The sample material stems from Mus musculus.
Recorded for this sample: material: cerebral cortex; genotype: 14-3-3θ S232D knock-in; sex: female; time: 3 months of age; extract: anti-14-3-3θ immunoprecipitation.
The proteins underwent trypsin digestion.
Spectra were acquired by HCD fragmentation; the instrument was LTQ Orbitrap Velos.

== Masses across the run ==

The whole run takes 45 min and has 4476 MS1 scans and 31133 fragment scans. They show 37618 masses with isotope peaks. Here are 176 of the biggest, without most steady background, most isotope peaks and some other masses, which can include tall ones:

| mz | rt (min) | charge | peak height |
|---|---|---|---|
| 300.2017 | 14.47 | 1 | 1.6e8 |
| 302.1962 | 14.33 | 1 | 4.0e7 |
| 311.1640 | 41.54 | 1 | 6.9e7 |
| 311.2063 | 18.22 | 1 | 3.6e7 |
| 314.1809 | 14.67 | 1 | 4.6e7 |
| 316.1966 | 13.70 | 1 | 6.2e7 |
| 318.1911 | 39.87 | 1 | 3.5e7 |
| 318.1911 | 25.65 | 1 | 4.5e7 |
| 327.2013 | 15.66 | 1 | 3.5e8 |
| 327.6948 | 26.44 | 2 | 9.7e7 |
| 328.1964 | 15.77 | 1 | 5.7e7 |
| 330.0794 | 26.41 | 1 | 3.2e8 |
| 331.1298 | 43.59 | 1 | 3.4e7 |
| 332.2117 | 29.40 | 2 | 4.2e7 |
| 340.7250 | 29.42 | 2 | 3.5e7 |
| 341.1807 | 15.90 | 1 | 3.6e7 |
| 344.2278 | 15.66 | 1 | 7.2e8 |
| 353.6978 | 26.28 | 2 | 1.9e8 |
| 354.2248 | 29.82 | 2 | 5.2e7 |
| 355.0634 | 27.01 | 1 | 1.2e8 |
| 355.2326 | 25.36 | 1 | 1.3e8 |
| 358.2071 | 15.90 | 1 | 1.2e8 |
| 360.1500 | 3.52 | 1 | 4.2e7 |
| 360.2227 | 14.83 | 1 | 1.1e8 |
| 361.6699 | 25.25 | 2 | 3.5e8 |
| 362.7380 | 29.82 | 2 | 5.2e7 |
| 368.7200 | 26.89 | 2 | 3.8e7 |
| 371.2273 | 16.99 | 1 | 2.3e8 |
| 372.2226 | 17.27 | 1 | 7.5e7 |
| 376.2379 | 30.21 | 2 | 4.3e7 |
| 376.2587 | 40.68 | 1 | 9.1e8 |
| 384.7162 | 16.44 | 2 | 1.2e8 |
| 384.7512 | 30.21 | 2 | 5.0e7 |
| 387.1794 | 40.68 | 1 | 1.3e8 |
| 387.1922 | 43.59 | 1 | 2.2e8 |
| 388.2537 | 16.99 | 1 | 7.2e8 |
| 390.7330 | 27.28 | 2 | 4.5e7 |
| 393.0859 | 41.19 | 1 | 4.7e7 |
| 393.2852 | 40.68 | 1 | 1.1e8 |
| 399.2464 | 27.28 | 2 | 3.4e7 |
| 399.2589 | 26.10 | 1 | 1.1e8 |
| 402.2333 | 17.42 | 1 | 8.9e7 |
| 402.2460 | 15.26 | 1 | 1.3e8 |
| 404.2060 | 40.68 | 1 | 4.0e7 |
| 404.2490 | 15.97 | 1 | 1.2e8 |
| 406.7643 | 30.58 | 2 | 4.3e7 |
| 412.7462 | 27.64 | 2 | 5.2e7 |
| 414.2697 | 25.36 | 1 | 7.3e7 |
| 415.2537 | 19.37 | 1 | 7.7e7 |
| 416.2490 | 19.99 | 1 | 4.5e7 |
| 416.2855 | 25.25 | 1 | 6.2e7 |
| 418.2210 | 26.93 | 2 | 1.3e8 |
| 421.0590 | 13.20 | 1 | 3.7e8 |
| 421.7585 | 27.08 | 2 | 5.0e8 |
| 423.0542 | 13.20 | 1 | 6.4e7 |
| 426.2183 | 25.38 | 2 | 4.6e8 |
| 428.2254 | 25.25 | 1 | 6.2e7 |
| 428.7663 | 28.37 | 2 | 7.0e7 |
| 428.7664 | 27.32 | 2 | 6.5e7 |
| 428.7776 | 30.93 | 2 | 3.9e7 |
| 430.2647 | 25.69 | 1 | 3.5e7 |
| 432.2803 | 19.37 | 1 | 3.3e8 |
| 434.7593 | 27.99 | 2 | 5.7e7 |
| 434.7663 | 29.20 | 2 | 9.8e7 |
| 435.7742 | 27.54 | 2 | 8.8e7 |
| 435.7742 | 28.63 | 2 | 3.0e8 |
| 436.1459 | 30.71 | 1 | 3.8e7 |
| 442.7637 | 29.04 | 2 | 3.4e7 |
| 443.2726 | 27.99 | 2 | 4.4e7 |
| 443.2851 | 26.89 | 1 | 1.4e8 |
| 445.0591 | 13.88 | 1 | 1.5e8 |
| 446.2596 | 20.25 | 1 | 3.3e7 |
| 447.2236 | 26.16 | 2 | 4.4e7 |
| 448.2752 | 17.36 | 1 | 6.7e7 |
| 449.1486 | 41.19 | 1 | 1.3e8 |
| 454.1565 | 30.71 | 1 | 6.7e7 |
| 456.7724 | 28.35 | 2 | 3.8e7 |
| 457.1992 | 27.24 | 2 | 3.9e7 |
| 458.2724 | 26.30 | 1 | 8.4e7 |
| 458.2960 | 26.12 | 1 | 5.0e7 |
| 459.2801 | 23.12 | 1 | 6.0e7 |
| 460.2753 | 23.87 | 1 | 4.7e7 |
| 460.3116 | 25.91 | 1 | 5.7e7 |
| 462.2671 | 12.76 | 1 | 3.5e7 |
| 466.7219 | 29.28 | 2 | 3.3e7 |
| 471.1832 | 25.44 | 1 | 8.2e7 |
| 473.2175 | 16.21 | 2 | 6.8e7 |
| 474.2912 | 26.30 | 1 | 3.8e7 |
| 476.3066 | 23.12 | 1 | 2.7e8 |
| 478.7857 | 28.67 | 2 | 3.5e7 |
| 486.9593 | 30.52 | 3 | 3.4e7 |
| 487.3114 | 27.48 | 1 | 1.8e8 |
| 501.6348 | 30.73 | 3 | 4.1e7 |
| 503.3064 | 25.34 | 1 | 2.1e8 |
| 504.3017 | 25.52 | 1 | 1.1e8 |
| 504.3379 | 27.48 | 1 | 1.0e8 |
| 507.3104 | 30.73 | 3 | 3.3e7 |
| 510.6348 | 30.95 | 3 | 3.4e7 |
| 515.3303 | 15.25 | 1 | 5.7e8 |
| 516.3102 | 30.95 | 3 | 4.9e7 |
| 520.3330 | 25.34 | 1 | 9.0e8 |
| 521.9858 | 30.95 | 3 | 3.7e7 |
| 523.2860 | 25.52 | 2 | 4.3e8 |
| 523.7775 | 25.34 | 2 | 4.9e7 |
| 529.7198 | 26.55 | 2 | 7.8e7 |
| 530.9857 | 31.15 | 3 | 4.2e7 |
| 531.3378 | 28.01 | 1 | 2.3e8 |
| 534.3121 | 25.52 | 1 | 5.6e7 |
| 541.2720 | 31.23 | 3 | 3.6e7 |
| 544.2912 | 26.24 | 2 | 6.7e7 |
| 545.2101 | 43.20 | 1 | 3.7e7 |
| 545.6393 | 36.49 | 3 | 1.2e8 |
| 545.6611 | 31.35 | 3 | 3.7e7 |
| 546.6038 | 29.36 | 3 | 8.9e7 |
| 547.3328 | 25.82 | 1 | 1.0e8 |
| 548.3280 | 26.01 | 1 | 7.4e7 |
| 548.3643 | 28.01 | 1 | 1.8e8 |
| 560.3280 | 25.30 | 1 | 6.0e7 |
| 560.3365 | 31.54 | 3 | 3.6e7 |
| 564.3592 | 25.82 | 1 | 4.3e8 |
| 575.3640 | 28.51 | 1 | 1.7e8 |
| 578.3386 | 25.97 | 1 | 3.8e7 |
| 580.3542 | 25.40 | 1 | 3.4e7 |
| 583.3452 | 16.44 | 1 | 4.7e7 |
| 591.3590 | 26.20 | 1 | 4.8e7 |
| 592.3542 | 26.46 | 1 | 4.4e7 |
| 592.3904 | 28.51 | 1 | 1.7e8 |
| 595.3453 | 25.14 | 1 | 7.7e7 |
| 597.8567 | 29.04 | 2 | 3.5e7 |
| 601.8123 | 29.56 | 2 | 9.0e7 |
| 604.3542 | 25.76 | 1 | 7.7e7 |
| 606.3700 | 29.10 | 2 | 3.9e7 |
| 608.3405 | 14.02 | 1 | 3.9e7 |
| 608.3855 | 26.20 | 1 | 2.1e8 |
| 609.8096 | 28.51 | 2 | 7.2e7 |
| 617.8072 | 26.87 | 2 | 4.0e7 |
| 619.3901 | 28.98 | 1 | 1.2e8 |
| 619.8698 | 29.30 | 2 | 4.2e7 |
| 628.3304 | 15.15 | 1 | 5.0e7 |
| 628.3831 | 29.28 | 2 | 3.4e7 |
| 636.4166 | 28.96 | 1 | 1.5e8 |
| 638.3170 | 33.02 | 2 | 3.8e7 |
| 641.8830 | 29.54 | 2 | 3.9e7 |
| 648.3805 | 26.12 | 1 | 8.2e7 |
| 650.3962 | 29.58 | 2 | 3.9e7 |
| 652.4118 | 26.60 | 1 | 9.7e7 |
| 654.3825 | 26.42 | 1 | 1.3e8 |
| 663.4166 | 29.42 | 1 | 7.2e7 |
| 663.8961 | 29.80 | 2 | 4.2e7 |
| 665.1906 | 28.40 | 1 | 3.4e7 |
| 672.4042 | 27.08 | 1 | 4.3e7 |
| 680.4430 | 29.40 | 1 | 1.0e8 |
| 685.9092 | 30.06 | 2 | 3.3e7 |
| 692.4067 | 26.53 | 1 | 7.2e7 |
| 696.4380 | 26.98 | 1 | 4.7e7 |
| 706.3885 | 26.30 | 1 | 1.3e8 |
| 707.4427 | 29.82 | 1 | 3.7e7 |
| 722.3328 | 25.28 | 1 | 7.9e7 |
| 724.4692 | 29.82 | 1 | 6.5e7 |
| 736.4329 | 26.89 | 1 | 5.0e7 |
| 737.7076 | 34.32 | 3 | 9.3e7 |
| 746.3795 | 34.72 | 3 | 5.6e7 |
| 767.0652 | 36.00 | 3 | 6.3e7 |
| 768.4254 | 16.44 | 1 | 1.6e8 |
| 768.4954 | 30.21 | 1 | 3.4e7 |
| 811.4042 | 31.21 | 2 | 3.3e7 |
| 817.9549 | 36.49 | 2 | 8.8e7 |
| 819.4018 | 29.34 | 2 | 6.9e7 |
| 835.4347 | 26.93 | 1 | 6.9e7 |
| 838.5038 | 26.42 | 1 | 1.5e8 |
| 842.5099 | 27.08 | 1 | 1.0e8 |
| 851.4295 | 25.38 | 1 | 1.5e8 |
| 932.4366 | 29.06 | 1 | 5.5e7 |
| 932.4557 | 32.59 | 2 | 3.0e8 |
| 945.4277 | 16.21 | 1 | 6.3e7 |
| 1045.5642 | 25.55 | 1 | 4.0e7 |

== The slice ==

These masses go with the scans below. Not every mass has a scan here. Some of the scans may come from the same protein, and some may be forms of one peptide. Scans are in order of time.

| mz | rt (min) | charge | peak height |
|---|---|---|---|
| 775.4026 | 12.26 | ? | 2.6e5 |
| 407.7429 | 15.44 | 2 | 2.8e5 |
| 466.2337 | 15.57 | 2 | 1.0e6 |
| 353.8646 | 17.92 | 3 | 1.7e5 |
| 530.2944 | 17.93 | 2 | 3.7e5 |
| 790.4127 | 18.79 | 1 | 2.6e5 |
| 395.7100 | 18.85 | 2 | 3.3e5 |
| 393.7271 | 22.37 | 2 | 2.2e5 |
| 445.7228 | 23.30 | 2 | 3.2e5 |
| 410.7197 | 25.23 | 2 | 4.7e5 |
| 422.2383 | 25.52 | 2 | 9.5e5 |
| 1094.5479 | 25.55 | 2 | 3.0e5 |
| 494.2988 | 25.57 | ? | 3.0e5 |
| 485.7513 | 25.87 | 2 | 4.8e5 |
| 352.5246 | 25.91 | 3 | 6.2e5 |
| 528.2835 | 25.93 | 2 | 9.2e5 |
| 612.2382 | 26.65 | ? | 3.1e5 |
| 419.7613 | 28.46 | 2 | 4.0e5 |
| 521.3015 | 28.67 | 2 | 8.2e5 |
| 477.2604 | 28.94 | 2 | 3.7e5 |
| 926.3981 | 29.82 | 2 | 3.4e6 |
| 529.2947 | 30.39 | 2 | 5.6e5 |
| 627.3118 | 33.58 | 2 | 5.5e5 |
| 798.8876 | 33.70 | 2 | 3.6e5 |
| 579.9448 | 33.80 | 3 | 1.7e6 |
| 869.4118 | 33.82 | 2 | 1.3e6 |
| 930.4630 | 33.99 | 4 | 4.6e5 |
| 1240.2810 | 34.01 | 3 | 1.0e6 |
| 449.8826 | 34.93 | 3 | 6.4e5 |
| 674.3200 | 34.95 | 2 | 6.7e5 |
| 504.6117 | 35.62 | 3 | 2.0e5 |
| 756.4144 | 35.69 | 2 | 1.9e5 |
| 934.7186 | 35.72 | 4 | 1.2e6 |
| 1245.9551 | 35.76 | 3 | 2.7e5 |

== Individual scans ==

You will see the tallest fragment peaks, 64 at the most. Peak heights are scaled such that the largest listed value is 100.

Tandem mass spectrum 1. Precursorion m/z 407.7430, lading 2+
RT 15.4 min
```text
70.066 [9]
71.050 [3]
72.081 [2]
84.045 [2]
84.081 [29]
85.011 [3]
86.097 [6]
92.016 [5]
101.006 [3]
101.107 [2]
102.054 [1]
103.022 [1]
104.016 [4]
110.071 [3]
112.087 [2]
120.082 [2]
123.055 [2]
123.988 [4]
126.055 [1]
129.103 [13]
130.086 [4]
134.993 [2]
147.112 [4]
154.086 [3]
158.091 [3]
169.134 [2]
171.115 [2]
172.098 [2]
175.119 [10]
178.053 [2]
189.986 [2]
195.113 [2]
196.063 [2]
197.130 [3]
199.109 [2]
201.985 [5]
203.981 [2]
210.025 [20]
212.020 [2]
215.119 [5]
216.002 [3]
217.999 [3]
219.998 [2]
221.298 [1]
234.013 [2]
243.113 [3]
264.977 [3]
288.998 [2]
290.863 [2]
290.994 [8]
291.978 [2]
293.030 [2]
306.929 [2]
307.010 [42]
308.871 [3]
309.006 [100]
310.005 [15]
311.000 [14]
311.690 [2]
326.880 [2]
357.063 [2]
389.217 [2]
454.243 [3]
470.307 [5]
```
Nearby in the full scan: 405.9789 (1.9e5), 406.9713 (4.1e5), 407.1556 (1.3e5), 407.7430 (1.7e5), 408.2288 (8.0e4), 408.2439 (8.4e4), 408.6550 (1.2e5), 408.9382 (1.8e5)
Match: KSEPVVR
Probability: 0.75
Protein: Jouberin (Ahi1, Q8K3E5), if the peptide is right
Identified fragments:
70.066  imm. P
72.081  imm. V
84.045  imm. E-H2O
84.081  imm. K-NH3
101.107  a1
102.054  imm. E
112.087  imm. R-NH3
158.091  y1-NH3
175.119  y1
199.109  b2-NH3
470.307  y4

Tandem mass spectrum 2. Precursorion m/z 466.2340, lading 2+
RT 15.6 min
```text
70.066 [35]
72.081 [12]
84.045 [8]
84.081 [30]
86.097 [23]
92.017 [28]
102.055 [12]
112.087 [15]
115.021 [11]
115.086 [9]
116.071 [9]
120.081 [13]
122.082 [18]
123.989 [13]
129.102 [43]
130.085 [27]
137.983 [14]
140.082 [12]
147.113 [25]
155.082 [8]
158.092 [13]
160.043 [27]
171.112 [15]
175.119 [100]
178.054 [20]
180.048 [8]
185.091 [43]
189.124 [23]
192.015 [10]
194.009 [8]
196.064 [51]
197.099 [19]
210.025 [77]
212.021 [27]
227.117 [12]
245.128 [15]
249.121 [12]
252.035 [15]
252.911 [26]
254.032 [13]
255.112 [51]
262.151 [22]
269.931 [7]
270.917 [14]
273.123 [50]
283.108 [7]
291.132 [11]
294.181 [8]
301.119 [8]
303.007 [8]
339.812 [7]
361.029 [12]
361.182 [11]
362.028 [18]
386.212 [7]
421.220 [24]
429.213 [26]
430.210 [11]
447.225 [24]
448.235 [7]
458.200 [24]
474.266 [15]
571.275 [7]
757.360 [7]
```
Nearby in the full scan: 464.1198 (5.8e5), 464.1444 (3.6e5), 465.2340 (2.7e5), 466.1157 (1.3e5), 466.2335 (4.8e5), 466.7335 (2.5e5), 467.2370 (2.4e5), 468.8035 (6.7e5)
Match: GREDIADR
Probability: 0.90
Protein: Ras/Rap GTPase-activating protein SynGAP (Syngap1, F6SEU4)
Identified fragments:
84.045  imm. E-H2O
86.097  imm. L/I
102.055  imm. E
112.087  imm. R-NH3
158.092  y1-NH3
175.119  y1
273.123  y2-NH3
361.182  y3
429.213  y7-NH3^2
458.200  b4
474.266  y4
571.275  b5

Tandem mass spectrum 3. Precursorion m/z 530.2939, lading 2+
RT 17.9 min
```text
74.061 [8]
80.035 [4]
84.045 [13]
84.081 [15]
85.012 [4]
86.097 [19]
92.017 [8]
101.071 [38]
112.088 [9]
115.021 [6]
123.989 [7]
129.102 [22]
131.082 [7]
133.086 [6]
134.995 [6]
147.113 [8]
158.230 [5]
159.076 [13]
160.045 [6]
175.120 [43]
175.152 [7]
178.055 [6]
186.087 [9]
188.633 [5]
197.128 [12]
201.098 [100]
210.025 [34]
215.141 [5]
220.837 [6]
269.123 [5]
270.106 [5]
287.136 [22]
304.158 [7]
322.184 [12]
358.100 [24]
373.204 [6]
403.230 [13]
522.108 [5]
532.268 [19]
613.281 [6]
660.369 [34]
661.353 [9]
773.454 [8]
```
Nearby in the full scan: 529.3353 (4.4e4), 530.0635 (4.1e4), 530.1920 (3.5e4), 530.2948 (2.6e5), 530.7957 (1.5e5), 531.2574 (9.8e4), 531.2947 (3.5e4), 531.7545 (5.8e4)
Match: TGQIKEVER
Probability: 0.99
Protein: Clathrin heavy chain 1 (Cltc, Q68FD5)
Identified fragments:
74.061  a1
84.045  imm. E-H2O
84.081  imm. K-NH3
86.097  imm. L/I
101.071  imm. Q
112.088  imm. R-NH3
131.082  a2
159.076  b2
175.120  y1
269.123  b3-H2O
270.106  b3-NH3
287.136  b3
304.158  y2
403.230  y3
532.268  y4
660.369  y5
773.454  y6

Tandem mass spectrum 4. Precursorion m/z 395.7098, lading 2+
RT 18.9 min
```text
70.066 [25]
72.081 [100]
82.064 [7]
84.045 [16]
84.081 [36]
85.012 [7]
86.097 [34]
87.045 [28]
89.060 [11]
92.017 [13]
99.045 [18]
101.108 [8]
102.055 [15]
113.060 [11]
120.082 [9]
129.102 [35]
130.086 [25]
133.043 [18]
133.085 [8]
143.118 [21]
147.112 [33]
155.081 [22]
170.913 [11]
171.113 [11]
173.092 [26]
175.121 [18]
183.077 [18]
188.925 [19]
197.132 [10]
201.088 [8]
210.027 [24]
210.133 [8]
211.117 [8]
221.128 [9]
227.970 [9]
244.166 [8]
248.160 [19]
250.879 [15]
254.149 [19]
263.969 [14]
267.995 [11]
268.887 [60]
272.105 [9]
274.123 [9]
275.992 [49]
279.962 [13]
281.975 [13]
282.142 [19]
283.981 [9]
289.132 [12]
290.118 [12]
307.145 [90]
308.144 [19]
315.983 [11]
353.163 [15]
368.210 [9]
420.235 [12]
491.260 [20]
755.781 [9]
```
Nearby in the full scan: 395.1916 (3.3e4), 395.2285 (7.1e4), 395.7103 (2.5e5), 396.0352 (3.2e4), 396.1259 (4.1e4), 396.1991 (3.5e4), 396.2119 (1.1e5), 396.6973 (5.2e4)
Match: EAVAIC(cam)K
Probability: 0.85
Protein: Protein kinase C gamma type (Prkcg, P63318) (or a close relative)
Identified fragments:
72.081  imm. V
84.045  imm. E-H2O
84.081  imm. K-NH3
86.097  imm. L/I
101.108  imm. K
102.055  a1
129.102  y1-H2O
130.086  y1-NH3
133.043  imm. C(cam)
147.112  y1
173.092  a2
183.077  b2-H2O
201.088  b2
282.142  b3-H2O
289.132  y2-H2O
290.118  y2-NH3
307.145  y2
420.235  y3
491.260  y4

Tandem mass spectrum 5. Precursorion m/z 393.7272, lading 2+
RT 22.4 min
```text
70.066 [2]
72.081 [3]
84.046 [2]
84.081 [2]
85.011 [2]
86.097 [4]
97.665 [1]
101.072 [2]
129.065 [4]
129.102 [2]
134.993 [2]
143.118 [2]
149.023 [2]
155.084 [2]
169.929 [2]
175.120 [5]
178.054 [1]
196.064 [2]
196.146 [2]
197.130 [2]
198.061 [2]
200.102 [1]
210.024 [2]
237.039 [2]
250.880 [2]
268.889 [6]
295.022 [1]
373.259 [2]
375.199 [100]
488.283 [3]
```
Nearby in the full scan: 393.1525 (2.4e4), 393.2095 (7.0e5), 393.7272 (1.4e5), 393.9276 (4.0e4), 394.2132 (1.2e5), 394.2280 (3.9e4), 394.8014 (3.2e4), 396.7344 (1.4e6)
Match: AGAVDVVR
Probability: 0.50
Identified fragments:
72.081  imm. V
101.072  a2
129.065  b2
175.120  y1
200.102  b3
373.259  y3
488.283  y4

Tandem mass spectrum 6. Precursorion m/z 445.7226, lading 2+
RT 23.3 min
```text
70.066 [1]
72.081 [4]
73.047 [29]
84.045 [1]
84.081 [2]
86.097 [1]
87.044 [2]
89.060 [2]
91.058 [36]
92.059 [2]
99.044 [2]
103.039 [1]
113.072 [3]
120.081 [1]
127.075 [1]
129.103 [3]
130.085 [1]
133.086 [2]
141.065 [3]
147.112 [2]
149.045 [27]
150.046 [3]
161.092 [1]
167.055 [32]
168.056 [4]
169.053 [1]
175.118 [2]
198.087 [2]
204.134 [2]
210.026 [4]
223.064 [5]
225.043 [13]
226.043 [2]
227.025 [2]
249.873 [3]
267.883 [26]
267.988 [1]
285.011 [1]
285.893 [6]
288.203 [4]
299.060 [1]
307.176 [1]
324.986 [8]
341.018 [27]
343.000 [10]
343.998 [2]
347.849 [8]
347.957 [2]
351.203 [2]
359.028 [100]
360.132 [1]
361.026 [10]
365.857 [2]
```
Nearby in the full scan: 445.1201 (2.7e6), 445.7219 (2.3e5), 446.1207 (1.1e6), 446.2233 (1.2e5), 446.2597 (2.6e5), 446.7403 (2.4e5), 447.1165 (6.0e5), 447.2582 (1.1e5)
Match: (+26)-GGGVNEFGK
Probability: 0.40
Protein: Disintegrin and metalloproteinase domain-containing protein 22 (Adam22, Q9R1V6), if the peptide is right
Identified fragments:
72.081  imm. V
84.045  b1
84.081  imm. K-NH3
113.072  a2
120.081  imm. F
129.103  y1-H2O
130.085  y1-NH3
141.065  b2
147.112  y1
198.087  b3
204.134  y2
351.203  y3

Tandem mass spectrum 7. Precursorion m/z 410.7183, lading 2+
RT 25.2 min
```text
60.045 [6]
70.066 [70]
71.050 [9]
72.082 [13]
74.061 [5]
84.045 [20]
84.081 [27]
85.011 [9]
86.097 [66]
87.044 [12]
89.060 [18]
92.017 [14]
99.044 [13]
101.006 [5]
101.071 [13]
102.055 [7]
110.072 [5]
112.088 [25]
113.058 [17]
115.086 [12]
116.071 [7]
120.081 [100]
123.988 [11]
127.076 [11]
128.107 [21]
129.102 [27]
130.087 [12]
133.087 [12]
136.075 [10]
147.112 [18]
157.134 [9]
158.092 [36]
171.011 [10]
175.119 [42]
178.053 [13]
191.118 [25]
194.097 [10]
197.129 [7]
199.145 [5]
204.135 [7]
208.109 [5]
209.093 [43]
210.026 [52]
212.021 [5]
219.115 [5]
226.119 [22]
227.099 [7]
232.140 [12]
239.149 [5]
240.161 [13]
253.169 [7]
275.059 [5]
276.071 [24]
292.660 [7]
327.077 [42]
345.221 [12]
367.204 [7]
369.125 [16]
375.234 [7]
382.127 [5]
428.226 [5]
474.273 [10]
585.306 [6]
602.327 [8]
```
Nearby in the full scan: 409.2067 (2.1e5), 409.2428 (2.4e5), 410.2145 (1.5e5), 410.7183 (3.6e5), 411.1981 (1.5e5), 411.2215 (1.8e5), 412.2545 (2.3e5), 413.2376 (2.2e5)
Match: FAQELGR
Probability: 0.98
Protein: Striated muscle-specific serine/threonine-protein kinase (Speg, Q62407)
Identified fragments:
84.045  imm. E-H2O
86.097  imm. L/I
101.071  imm. Q
102.055  imm. E
112.088  imm. R-NH3
120.081  imm. F
158.092  y1-NH3
175.119  y1
191.118  a2
219.115  b2
232.140  y2
292.660  y5-H2O^2
345.221  y3
474.273  y4
585.306  y5-NH3
602.327  y5

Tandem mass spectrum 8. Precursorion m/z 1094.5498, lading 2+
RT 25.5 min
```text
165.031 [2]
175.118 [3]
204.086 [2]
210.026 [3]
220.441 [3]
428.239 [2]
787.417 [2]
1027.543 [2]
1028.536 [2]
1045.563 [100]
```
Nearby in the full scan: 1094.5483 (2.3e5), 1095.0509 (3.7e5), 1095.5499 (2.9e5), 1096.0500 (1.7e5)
Match: EAQEVKDVDQNLMDRLQR at M+1
Probability: 0.25
Protein: Laminin subunit gamma-1 (Lamc1, P02468), if the peptide is right
Identified fragments:
175.118  y1
1027.543  y8-H2O
1028.536  y8-NH3
1045.563  y8

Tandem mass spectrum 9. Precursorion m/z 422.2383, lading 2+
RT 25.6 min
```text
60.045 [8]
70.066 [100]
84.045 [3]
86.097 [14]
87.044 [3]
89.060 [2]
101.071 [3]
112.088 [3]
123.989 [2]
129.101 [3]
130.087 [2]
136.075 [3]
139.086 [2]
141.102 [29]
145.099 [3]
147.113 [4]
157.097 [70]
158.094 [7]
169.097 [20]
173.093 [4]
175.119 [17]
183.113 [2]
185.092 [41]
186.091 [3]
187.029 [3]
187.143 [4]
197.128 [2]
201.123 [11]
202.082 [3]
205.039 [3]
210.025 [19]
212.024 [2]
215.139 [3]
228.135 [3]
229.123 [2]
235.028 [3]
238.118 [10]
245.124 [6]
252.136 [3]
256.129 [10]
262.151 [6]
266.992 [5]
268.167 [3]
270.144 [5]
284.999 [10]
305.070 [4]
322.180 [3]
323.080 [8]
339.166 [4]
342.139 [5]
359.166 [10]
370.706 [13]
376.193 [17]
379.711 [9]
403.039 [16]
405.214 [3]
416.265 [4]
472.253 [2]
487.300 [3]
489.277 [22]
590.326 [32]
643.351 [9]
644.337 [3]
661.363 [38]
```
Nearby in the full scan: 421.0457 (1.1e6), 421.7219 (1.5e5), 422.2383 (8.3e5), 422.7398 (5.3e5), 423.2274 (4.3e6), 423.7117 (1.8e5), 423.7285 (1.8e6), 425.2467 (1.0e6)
Match: no confident match

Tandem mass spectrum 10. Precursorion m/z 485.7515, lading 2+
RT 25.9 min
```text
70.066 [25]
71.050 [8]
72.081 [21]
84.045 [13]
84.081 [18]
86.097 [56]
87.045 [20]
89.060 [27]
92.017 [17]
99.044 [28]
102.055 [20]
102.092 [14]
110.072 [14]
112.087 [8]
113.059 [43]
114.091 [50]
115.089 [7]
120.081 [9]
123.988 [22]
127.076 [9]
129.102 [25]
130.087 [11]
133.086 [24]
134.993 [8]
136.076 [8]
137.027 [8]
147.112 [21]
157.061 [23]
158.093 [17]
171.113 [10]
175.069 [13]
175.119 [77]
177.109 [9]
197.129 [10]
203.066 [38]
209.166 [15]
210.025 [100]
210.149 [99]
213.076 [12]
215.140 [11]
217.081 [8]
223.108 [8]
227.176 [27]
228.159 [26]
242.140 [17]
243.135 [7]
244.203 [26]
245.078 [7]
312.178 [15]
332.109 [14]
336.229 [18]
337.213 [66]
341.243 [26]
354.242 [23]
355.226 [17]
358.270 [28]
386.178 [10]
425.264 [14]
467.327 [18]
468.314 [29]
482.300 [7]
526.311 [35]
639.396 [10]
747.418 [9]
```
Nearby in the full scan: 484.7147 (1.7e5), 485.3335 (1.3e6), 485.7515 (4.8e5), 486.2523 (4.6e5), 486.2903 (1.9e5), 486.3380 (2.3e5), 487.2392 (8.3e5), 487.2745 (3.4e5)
Match: SDELTIHR
Probability: 0.99
Protein: Jouberin (Ahi1, Q8K3E5)
Identified fragments:
84.045  imm. E-H2O
86.097  imm. L/I
102.055  imm. E
110.072  imm. H
112.087  imm. R-NH3
158.093  y1-NH3
175.069  a2
175.119  y1
203.066  b2
312.178  y2
332.109  b3
425.264  y3
526.311  y4
639.396  y5

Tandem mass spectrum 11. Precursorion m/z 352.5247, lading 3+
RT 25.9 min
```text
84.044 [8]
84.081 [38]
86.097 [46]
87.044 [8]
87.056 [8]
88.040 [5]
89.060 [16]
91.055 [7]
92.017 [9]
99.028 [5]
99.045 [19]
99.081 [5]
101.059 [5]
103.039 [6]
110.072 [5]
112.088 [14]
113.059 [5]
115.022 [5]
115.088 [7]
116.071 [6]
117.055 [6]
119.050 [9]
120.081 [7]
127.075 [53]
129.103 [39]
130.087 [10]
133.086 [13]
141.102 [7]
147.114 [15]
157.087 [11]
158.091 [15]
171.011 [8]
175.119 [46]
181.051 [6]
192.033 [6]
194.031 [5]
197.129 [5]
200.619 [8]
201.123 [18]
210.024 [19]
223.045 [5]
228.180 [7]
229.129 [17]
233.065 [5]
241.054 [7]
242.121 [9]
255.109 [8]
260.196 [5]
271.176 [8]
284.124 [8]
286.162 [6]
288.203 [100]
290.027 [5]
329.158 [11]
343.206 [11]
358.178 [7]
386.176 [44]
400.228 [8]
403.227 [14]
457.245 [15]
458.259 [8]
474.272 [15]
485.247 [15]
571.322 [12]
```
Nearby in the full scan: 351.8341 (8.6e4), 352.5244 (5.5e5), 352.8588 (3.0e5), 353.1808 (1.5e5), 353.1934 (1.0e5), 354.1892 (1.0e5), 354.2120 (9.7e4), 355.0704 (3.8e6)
Match: GGDRVPADLR
Probability: 0.90
Lower-ranked matches: GGDRVPADIR 0.10
Protein: Sodium/potassium-transporting ATPase subunit alpha-3 (Atp1a3, Q6PIC6) (or a close relative)
Identified fragments, taking the likeliest candidate:
86.097  imm. L/I
87.056  a2
88.040  imm. D
112.088  imm. R-NH3
158.091  y1-NH3
175.119  y1
271.176  y2-NH3
284.124  int(PAD)
286.162  y5^2
288.203  y2
329.158  int(GDR)
386.176  b4
403.227  y3
457.245  y4-NH3
474.272  y4
485.247  b5
571.322  y5

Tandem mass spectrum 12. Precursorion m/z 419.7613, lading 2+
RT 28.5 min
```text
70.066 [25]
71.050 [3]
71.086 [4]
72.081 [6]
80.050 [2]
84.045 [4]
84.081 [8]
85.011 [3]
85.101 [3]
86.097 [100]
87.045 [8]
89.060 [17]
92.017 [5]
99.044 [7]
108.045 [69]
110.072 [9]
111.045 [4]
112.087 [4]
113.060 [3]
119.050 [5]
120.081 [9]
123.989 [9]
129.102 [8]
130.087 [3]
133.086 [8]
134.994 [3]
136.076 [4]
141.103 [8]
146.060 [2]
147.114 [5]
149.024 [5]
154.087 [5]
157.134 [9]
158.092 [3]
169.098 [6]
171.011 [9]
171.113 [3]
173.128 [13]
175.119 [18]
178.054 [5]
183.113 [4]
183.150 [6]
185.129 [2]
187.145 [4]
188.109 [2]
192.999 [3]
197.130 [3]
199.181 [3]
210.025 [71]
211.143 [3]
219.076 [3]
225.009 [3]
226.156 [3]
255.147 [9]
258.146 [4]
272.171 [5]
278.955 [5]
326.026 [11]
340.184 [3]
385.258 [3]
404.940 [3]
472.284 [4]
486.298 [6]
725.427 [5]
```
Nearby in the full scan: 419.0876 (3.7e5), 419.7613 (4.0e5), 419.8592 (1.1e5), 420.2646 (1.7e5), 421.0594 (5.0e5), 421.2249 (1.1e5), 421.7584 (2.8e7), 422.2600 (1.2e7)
Match: APALTPIR
Probability: 0.90
Protein: Lipolysis-stimulated lipoprotein receptor (Lsr, Q99KG5)
Identified fragments:
70.066  imm. P
86.097  imm. L/I
112.087  imm. R-NH3
141.103  a2
158.092  y1-NH3
169.098  b2
175.119  y1
385.258  y3
486.298  y4

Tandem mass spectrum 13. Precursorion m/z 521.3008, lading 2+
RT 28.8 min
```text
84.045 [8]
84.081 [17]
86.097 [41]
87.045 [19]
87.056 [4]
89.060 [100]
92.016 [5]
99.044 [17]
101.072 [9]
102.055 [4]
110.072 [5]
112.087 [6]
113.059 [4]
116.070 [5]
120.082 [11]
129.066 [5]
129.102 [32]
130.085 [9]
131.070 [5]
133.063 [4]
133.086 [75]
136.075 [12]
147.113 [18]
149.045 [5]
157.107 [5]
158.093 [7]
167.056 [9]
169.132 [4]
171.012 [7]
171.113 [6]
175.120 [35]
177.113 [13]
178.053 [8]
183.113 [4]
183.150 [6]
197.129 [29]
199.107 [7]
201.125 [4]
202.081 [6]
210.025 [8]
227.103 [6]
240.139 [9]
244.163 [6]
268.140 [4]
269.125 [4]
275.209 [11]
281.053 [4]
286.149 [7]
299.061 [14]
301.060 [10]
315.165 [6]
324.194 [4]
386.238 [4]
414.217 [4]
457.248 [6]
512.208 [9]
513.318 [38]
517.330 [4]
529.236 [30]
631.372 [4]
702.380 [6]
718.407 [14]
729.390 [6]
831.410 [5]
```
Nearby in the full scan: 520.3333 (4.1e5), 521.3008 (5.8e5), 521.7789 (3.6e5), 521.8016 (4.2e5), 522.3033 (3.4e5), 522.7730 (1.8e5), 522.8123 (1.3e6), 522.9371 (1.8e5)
Match: (pyro)-QIVSNLEKK
Probability: 0.50
Lower-ranked matches: (pyro)-QLVSNLEKK 0.50
Protein: Myosin-10 (Myh10, Q61879) (or a close relative)
Identified fragments, taking the likeliest candidate:
84.045  a1
84.081  imm. K-NH3
86.097  imm. L/I
87.056  imm. N
101.072  imm. Q
102.055  imm. E
129.102  y1-H2O
130.085  y1-NH3
147.113  y1
197.129  a2
275.209  y2
324.194  b3
386.238  y3-H2O
517.330  y4
631.372  y5
718.407  y6

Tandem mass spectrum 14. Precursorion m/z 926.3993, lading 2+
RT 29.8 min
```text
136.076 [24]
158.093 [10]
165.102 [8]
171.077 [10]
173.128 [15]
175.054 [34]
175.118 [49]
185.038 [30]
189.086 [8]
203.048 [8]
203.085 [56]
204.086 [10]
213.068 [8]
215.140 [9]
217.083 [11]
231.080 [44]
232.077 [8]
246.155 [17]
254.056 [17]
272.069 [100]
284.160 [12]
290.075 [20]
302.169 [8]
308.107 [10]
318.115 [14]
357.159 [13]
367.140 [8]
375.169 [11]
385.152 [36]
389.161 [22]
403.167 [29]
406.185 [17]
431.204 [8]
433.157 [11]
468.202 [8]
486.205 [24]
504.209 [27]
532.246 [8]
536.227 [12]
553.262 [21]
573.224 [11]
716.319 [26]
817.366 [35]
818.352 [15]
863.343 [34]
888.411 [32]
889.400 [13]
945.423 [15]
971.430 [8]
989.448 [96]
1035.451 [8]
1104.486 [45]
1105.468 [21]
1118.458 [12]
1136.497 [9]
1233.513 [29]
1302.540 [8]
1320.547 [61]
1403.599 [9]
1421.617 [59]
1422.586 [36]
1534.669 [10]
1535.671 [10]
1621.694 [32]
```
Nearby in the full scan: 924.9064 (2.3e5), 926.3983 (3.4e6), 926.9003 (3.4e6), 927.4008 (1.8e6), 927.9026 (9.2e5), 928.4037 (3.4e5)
Match: VDCLTEQCTAHEEFAR
Probability: 0.25
Protein: Coiled-coil domain-containing protein 141 (Ccdc141, E9Q8Q6), if the peptide is right
Identified fragments:
158.093  y1-NH3
175.118  y1
246.155  y2
318.115  b3
431.204  b4
532.246  b5
1302.540  y11-H2O
1320.547  y11
1403.599  y12-H2O
1421.617  y12
1534.669  y13
1535.671  y13 M+1

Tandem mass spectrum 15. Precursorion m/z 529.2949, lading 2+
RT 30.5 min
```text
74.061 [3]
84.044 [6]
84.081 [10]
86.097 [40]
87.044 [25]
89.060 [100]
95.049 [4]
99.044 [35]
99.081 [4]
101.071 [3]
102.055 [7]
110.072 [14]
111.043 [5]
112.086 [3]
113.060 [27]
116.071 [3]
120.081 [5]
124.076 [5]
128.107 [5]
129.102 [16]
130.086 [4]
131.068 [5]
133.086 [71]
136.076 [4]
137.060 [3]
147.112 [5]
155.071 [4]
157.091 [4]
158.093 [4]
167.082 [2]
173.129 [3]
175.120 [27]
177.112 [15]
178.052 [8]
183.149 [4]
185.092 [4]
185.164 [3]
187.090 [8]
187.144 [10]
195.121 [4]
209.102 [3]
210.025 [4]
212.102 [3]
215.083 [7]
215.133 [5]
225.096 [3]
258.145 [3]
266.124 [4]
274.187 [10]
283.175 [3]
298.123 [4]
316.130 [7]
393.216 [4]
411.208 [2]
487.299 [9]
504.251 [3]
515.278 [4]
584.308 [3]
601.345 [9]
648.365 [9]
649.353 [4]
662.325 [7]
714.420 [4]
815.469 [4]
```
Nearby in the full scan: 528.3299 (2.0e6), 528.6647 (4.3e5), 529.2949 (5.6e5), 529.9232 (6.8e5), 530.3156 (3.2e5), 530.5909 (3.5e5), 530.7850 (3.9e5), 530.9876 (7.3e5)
Match: no confident match

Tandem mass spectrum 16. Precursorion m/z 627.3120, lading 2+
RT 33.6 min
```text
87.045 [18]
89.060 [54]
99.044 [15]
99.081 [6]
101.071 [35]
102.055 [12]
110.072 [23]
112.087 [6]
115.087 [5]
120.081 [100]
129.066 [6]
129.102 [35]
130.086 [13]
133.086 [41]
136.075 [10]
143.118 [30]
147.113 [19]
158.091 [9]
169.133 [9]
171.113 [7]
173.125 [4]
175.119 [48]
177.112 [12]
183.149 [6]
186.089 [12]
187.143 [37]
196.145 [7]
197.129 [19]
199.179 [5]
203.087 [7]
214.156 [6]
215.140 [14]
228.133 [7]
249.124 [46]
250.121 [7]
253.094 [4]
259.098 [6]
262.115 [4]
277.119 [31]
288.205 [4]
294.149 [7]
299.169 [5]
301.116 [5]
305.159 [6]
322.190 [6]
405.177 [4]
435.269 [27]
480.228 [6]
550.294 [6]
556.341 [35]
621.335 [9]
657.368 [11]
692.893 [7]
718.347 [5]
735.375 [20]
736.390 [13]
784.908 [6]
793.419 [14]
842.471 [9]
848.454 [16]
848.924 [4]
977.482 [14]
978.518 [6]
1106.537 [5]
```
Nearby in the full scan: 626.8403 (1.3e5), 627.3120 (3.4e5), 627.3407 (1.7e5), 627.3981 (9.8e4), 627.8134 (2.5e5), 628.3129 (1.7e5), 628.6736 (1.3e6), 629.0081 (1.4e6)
Match: FEELNADLFR
Probability: 0.99
Protein: Heat shock cognate 71 kDa protein (Hspa8, P63017) (or a close relative)
Identified fragments:
102.055  imm. E
112.087  imm. R-NH3
120.081  imm. F
158.091  y1-NH3
175.119  y1
249.124  a2
277.119  b2
299.169  int(LNA)
305.159  y2-NH3
322.190  y2
435.269  y3
550.294  y4
621.335  y5
718.347  y6-NH3
735.375  y6
848.454  y7
1106.537  y9

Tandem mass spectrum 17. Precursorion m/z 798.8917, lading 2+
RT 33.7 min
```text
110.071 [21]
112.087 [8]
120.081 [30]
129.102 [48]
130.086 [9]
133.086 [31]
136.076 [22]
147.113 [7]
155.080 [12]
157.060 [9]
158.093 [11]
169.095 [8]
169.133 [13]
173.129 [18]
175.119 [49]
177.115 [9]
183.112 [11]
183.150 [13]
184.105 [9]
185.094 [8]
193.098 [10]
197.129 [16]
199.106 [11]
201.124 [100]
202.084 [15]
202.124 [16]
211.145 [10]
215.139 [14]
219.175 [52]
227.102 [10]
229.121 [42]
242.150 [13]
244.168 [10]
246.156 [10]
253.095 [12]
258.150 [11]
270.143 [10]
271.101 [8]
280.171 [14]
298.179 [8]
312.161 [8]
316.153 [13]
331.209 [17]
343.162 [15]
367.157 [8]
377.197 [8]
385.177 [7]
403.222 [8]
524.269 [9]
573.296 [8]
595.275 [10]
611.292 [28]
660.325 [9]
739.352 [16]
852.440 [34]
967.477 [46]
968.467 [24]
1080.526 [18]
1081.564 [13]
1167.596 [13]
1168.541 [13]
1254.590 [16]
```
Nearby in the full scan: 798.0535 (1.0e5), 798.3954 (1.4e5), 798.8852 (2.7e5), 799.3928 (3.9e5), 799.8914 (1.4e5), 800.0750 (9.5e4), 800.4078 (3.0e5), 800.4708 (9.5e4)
Match: DLNSSIDLQSFMAR
Probability: 0.99
Protein: Ras/Rap GTPase-activating protein SynGAP (Syngap1, F6SEU4)
Identified fragments:
112.087  imm. R-NH3
120.081  imm. F
158.093  y1-NH3
175.119  y1
201.124  a2
202.084  int(NS)
229.121  b2
242.150  int(LQ)
246.156  y2
316.153  int(SID)
343.162  b3
377.197  y3
524.269  y4
611.292  y5
739.352  y6
852.440  y7
967.477  y8
968.467  b9-H2O
1167.596  y10
1254.590  y11

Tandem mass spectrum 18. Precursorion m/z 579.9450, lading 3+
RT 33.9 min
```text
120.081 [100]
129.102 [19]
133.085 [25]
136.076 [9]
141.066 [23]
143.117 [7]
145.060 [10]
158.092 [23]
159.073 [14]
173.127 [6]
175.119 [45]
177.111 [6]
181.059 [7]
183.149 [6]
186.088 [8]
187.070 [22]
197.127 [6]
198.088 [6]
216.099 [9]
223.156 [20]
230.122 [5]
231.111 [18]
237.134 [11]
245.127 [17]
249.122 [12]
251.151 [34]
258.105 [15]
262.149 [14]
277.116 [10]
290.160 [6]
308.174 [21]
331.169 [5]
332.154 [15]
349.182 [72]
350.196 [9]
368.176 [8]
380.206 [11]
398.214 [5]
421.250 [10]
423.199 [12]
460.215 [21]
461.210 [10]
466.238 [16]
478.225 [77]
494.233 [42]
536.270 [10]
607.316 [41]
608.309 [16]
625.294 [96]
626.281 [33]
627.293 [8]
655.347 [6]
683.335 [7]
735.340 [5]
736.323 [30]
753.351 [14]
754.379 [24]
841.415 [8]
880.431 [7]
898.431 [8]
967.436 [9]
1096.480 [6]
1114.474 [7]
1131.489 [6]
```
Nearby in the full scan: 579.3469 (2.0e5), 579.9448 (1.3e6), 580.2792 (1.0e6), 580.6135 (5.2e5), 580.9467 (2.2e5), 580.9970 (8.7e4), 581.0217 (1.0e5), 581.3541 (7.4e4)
Match: ADAVHLFSGSQFESSR
Probability: 0.99
Protein: Disintegrin and metalloproteinase domain-containing protein 22 (Adam22, Q9R1V6)
Identified fragments:
120.081  imm. F
145.060  int(SG)
158.092  y1-NH3
159.073  a2
175.119  y1
187.070  b2
198.088  int(SQ-H2O)
216.099  int(SQ)
223.156  int(HL-CO)
237.134  int(VH)
245.127  y2-NH3
249.122  int(FE-CO)
251.151  int(HL)
258.105  b3
262.149  y2
277.116  int(FE)
331.169  y3-H2O
332.154  y3-NH3
349.182  y3
368.176  y6-H2O^2
398.214  int(HLF)
423.199  int(DAVH)
460.215  y4-H2O
466.238  a5
478.225  y4
494.233  b5
607.316  b6
625.294  y5
735.340  y6-H2O
736.323  y6-NH3
753.351  y6
754.379  b7
841.415  b8
880.431  b9-H2O
898.431  b9
1096.480  b11-NH3
1114.474  y10-NH3
1131.489  y10

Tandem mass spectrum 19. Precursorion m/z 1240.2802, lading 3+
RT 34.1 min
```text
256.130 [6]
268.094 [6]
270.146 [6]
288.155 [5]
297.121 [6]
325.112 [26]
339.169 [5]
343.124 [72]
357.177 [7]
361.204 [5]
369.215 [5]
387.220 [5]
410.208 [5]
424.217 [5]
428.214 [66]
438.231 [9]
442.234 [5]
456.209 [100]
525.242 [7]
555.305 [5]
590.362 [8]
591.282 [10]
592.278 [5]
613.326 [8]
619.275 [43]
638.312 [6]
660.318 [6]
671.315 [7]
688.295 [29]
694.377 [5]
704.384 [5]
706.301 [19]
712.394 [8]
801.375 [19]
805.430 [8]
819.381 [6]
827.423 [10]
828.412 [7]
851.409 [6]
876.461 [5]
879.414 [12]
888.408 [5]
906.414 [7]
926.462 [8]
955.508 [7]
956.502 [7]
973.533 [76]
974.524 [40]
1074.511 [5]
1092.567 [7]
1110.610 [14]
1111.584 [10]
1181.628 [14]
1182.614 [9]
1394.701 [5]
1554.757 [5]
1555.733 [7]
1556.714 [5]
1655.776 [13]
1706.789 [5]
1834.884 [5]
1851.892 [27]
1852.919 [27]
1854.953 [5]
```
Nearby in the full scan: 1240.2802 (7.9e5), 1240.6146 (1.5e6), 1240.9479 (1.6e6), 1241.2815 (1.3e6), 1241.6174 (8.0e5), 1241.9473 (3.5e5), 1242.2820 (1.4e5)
Match: (pyro)-QSSGLYSLSSVVSVTSSSQPVTC(cam)NVAHPATNTKVDK
Probability: 0.90
Identified fragments:
268.094  b3-H2O
270.146  int(PAT)
288.155  int(SLS)
325.112  b4-H2O
343.124  b4
361.204  y3
387.220  int(LSSV)
428.214  a5
456.209  b5
590.362  y5
613.326  int(PATNTK)
619.275  b6
671.315  int(PVTC(cam)NV)
688.295  b7-H2O
704.384  y6
706.301  b7
801.375  b8-H2O
805.430  y7
819.381  b8
828.412  y15^2
888.408  b9-H2O
906.414  b9
926.462  y17^2
955.508  y9-H2O
956.502  y9-NH3
973.533  y9
1074.511  b11-H2O
1092.567  y10-H2O
1110.610  y10
1181.628  y11
1554.757  y14
1556.714  b31-NH3^2
1834.884  y17-NH3

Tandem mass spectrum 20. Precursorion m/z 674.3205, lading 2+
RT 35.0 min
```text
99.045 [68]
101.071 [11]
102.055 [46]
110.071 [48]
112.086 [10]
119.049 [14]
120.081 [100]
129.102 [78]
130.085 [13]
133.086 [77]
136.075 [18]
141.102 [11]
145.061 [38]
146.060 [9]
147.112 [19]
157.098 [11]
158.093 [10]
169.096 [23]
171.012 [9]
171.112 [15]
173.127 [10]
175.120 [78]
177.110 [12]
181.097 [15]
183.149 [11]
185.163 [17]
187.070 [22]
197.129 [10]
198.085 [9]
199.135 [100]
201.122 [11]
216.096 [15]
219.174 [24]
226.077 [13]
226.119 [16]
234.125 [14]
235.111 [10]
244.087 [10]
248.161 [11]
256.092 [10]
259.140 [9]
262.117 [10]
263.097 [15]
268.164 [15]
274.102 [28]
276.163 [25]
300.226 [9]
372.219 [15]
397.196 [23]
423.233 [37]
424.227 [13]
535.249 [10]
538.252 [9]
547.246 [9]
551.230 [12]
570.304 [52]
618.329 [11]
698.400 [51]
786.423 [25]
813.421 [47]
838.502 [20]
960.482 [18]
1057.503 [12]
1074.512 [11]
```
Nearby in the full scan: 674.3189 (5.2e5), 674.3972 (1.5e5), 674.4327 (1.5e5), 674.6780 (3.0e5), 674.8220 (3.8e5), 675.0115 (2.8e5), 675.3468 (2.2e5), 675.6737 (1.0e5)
Match: SGENFDKFFTR
Probability: 0.99
Protein: Protein kinase C gamma type (Prkcg, P63318)
Identified fragments:
102.055  imm. E
112.086  imm. R-NH3
120.081  imm. F
145.061  b2
158.093  y1-NH3
175.120  y1
256.092  b3-H2O
259.140  y2-NH3
274.102  b3
276.163  y2
423.233  y3
570.304  y4
698.400  y5
813.421  y6
960.482  y7
1057.503  y8-NH3

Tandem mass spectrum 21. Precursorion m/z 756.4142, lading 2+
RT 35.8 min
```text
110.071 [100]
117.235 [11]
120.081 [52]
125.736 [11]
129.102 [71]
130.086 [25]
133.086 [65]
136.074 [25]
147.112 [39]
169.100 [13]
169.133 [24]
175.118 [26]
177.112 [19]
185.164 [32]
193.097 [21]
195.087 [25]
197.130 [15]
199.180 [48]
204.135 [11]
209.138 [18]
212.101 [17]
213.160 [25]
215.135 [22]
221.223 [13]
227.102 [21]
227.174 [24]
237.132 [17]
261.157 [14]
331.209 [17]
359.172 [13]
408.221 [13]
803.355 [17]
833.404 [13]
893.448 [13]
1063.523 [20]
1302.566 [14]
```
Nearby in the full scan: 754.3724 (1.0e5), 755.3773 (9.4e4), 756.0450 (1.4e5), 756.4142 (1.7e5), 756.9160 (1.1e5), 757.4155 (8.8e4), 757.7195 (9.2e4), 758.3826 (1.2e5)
Match: LVVHGLLEDQFGGK
Probability: 0.99
Protein: HECT-type E3 ubiquitin transferase (Herc1, E9PZP8)
Identified fragments:
110.071  imm. H
120.081  imm. F
129.102  y1-H2O
130.086  y1-NH3
147.112  y1
185.164  a2
204.135  y2
213.160  b2
261.157  y3
408.221  y4
893.448  y8
1063.523  y10

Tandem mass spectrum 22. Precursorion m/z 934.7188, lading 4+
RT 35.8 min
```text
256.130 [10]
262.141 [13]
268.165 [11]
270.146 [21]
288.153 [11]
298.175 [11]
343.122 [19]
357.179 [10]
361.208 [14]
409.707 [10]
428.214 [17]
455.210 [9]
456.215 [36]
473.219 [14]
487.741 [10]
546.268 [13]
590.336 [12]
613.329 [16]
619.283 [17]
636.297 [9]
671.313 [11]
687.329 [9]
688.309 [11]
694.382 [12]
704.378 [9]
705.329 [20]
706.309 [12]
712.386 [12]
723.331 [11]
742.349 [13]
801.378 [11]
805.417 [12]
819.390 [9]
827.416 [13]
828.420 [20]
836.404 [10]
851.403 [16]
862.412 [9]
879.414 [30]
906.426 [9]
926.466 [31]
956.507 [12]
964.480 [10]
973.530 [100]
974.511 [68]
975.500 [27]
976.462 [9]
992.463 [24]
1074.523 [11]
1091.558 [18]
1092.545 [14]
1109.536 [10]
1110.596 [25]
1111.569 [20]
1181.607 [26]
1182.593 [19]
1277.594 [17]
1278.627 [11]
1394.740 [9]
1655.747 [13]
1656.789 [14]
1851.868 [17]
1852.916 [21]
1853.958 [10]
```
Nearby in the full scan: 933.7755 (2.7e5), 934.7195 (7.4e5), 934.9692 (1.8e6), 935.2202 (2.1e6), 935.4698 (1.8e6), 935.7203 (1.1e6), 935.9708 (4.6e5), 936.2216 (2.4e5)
Relative to scan 19, the neutral mass is about 17.03 Da heavier. Recurring here: that scan's y3, y9, y10, y11, y15^2 and y17^2. Moved by the same mass: that scan's b6 to 636.297, b7 to 723.331, b8 to 836.404.
Match: QSSGLYSLSSVVSVTSSSQPVTC(cam)NVAHPATNTKVDK
Probability: 0.90
Identified fragments:
262.141  y2
270.146  int(PAT)
288.153  int(SLS)
298.175  int(PVT)
343.122  b4-NH3
361.208  y3
456.215  b5-NH3
613.329  int(PATNTK)
619.283  b6-NH3
636.297  b6
671.313  int(PVTC(cam)NV)
705.329  b7-H2O
706.309  b7-NH3
723.331  b7
819.390  b8-NH3
828.420  y15^2
836.404  b8
906.426  b9-NH3
926.466  y17^2
956.507  y9-NH3
973.530  y9
992.463  b10-H2O
1091.558  b11-H2O
1109.536  b11
1110.596  y10
1181.607  y11
1278.627  b13-NH3
1394.740  b14

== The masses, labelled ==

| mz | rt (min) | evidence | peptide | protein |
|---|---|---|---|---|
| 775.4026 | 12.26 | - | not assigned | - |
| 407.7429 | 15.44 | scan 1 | KSEPVVR (uncertain) | Ahi1, if the peptide is right |
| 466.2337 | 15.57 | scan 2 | GREDIADR | Syngap1 |
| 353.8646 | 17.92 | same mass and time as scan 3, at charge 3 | TGQIKEVER | Cltc |
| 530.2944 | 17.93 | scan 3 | TGQIKEVER | Cltc |
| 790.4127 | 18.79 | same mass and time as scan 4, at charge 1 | EAVAIC(cam)K | Prkcg (or a close relative) |
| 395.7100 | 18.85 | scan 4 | EAVAIC(cam)K | Prkcg (or a close relative) |
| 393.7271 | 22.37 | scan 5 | AGAVDVVR (only a guess) | - |
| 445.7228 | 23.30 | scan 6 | (+26)-GGGVNEFGK (only a guess) | Adam22, if the peptide is right |
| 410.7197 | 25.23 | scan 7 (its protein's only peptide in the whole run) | FAQELGR | Speg (rests on one peptide) |
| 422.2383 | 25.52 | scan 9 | not assigned | - |
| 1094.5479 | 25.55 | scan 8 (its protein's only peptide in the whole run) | EAQEVKDVDQNLMDRLQR at M+1 (only a guess) | Lamc1, if the peptide is right (rests on one peptide) |
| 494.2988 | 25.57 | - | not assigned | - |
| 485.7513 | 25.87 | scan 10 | SDELTIHR | Ahi1 |
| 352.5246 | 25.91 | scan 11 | GGDRVPADLR | Atp1a3 (or a close relative) |
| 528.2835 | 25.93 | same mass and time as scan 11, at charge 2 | GGDRVPADLR | Atp1a3 (or a close relative) |
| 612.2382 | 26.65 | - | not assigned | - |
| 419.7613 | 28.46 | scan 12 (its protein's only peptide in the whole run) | APALTPIR | Lsr (rests on one peptide) |
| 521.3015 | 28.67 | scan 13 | (pyro)-QIVSNLEKK (I or L uncertain) | Myh10 (or a close relative) |
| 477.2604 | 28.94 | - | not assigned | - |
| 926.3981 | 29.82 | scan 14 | VDCLTEQCTAHEEFAR (only a guess) | Ccdc141, if the peptide is right |
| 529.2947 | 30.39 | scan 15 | not assigned | - |
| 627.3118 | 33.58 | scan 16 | FEELNADLFR | Hspa8 (or a close relative) |
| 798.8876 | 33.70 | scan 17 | DLNSSIDLQSFMAR | Syngap1 |
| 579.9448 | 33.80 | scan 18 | ADAVHLFSGSQFESSR | Adam22 |
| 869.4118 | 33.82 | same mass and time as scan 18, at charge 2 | ADAVHLFSGSQFESSR | Adam22 |
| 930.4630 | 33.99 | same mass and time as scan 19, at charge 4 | (pyro)-QSSGLYSLSSVVSVTSSSQPVTC(cam)NVAHPATNTKVDK | - |
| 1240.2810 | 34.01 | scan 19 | (pyro)-QSSGLYSLSSVVSVTSSSQPVTC(cam)NVAHPATNTKVDK | - |
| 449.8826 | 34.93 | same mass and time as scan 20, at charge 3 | SGENFDKFFTR | Prkcg |
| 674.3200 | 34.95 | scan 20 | SGENFDKFFTR | Prkcg |
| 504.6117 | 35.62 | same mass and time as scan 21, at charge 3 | LVVHGLLEDQFGGK | Herc1 |
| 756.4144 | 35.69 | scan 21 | LVVHGLLEDQFGGK | Herc1 |
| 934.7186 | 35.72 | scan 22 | QSSGLYSLSSVVSVTSSSQPVTC(cam)NVAHPATNTKVDK | - |
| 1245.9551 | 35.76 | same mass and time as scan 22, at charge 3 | QSSGLYSLSSVVSVTSSSQPVTC(cam)NVAHPATNTKVDK | - |

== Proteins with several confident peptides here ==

- Scans 2 and 17: 2 peptides of Ras/Rap GTPase-activating protein SynGAP (Syngap1, F6SEU4). These scans cover residues 580-587 and 762-775 of its 1340 residues.
- Scans 4 and 20: 2 peptides of Protein kinase C gamma type (Prkcg, P63318). These scans cover residues 581-587 and 639-649 of its 697 residues. 1 of the peptides could also come from a close relative.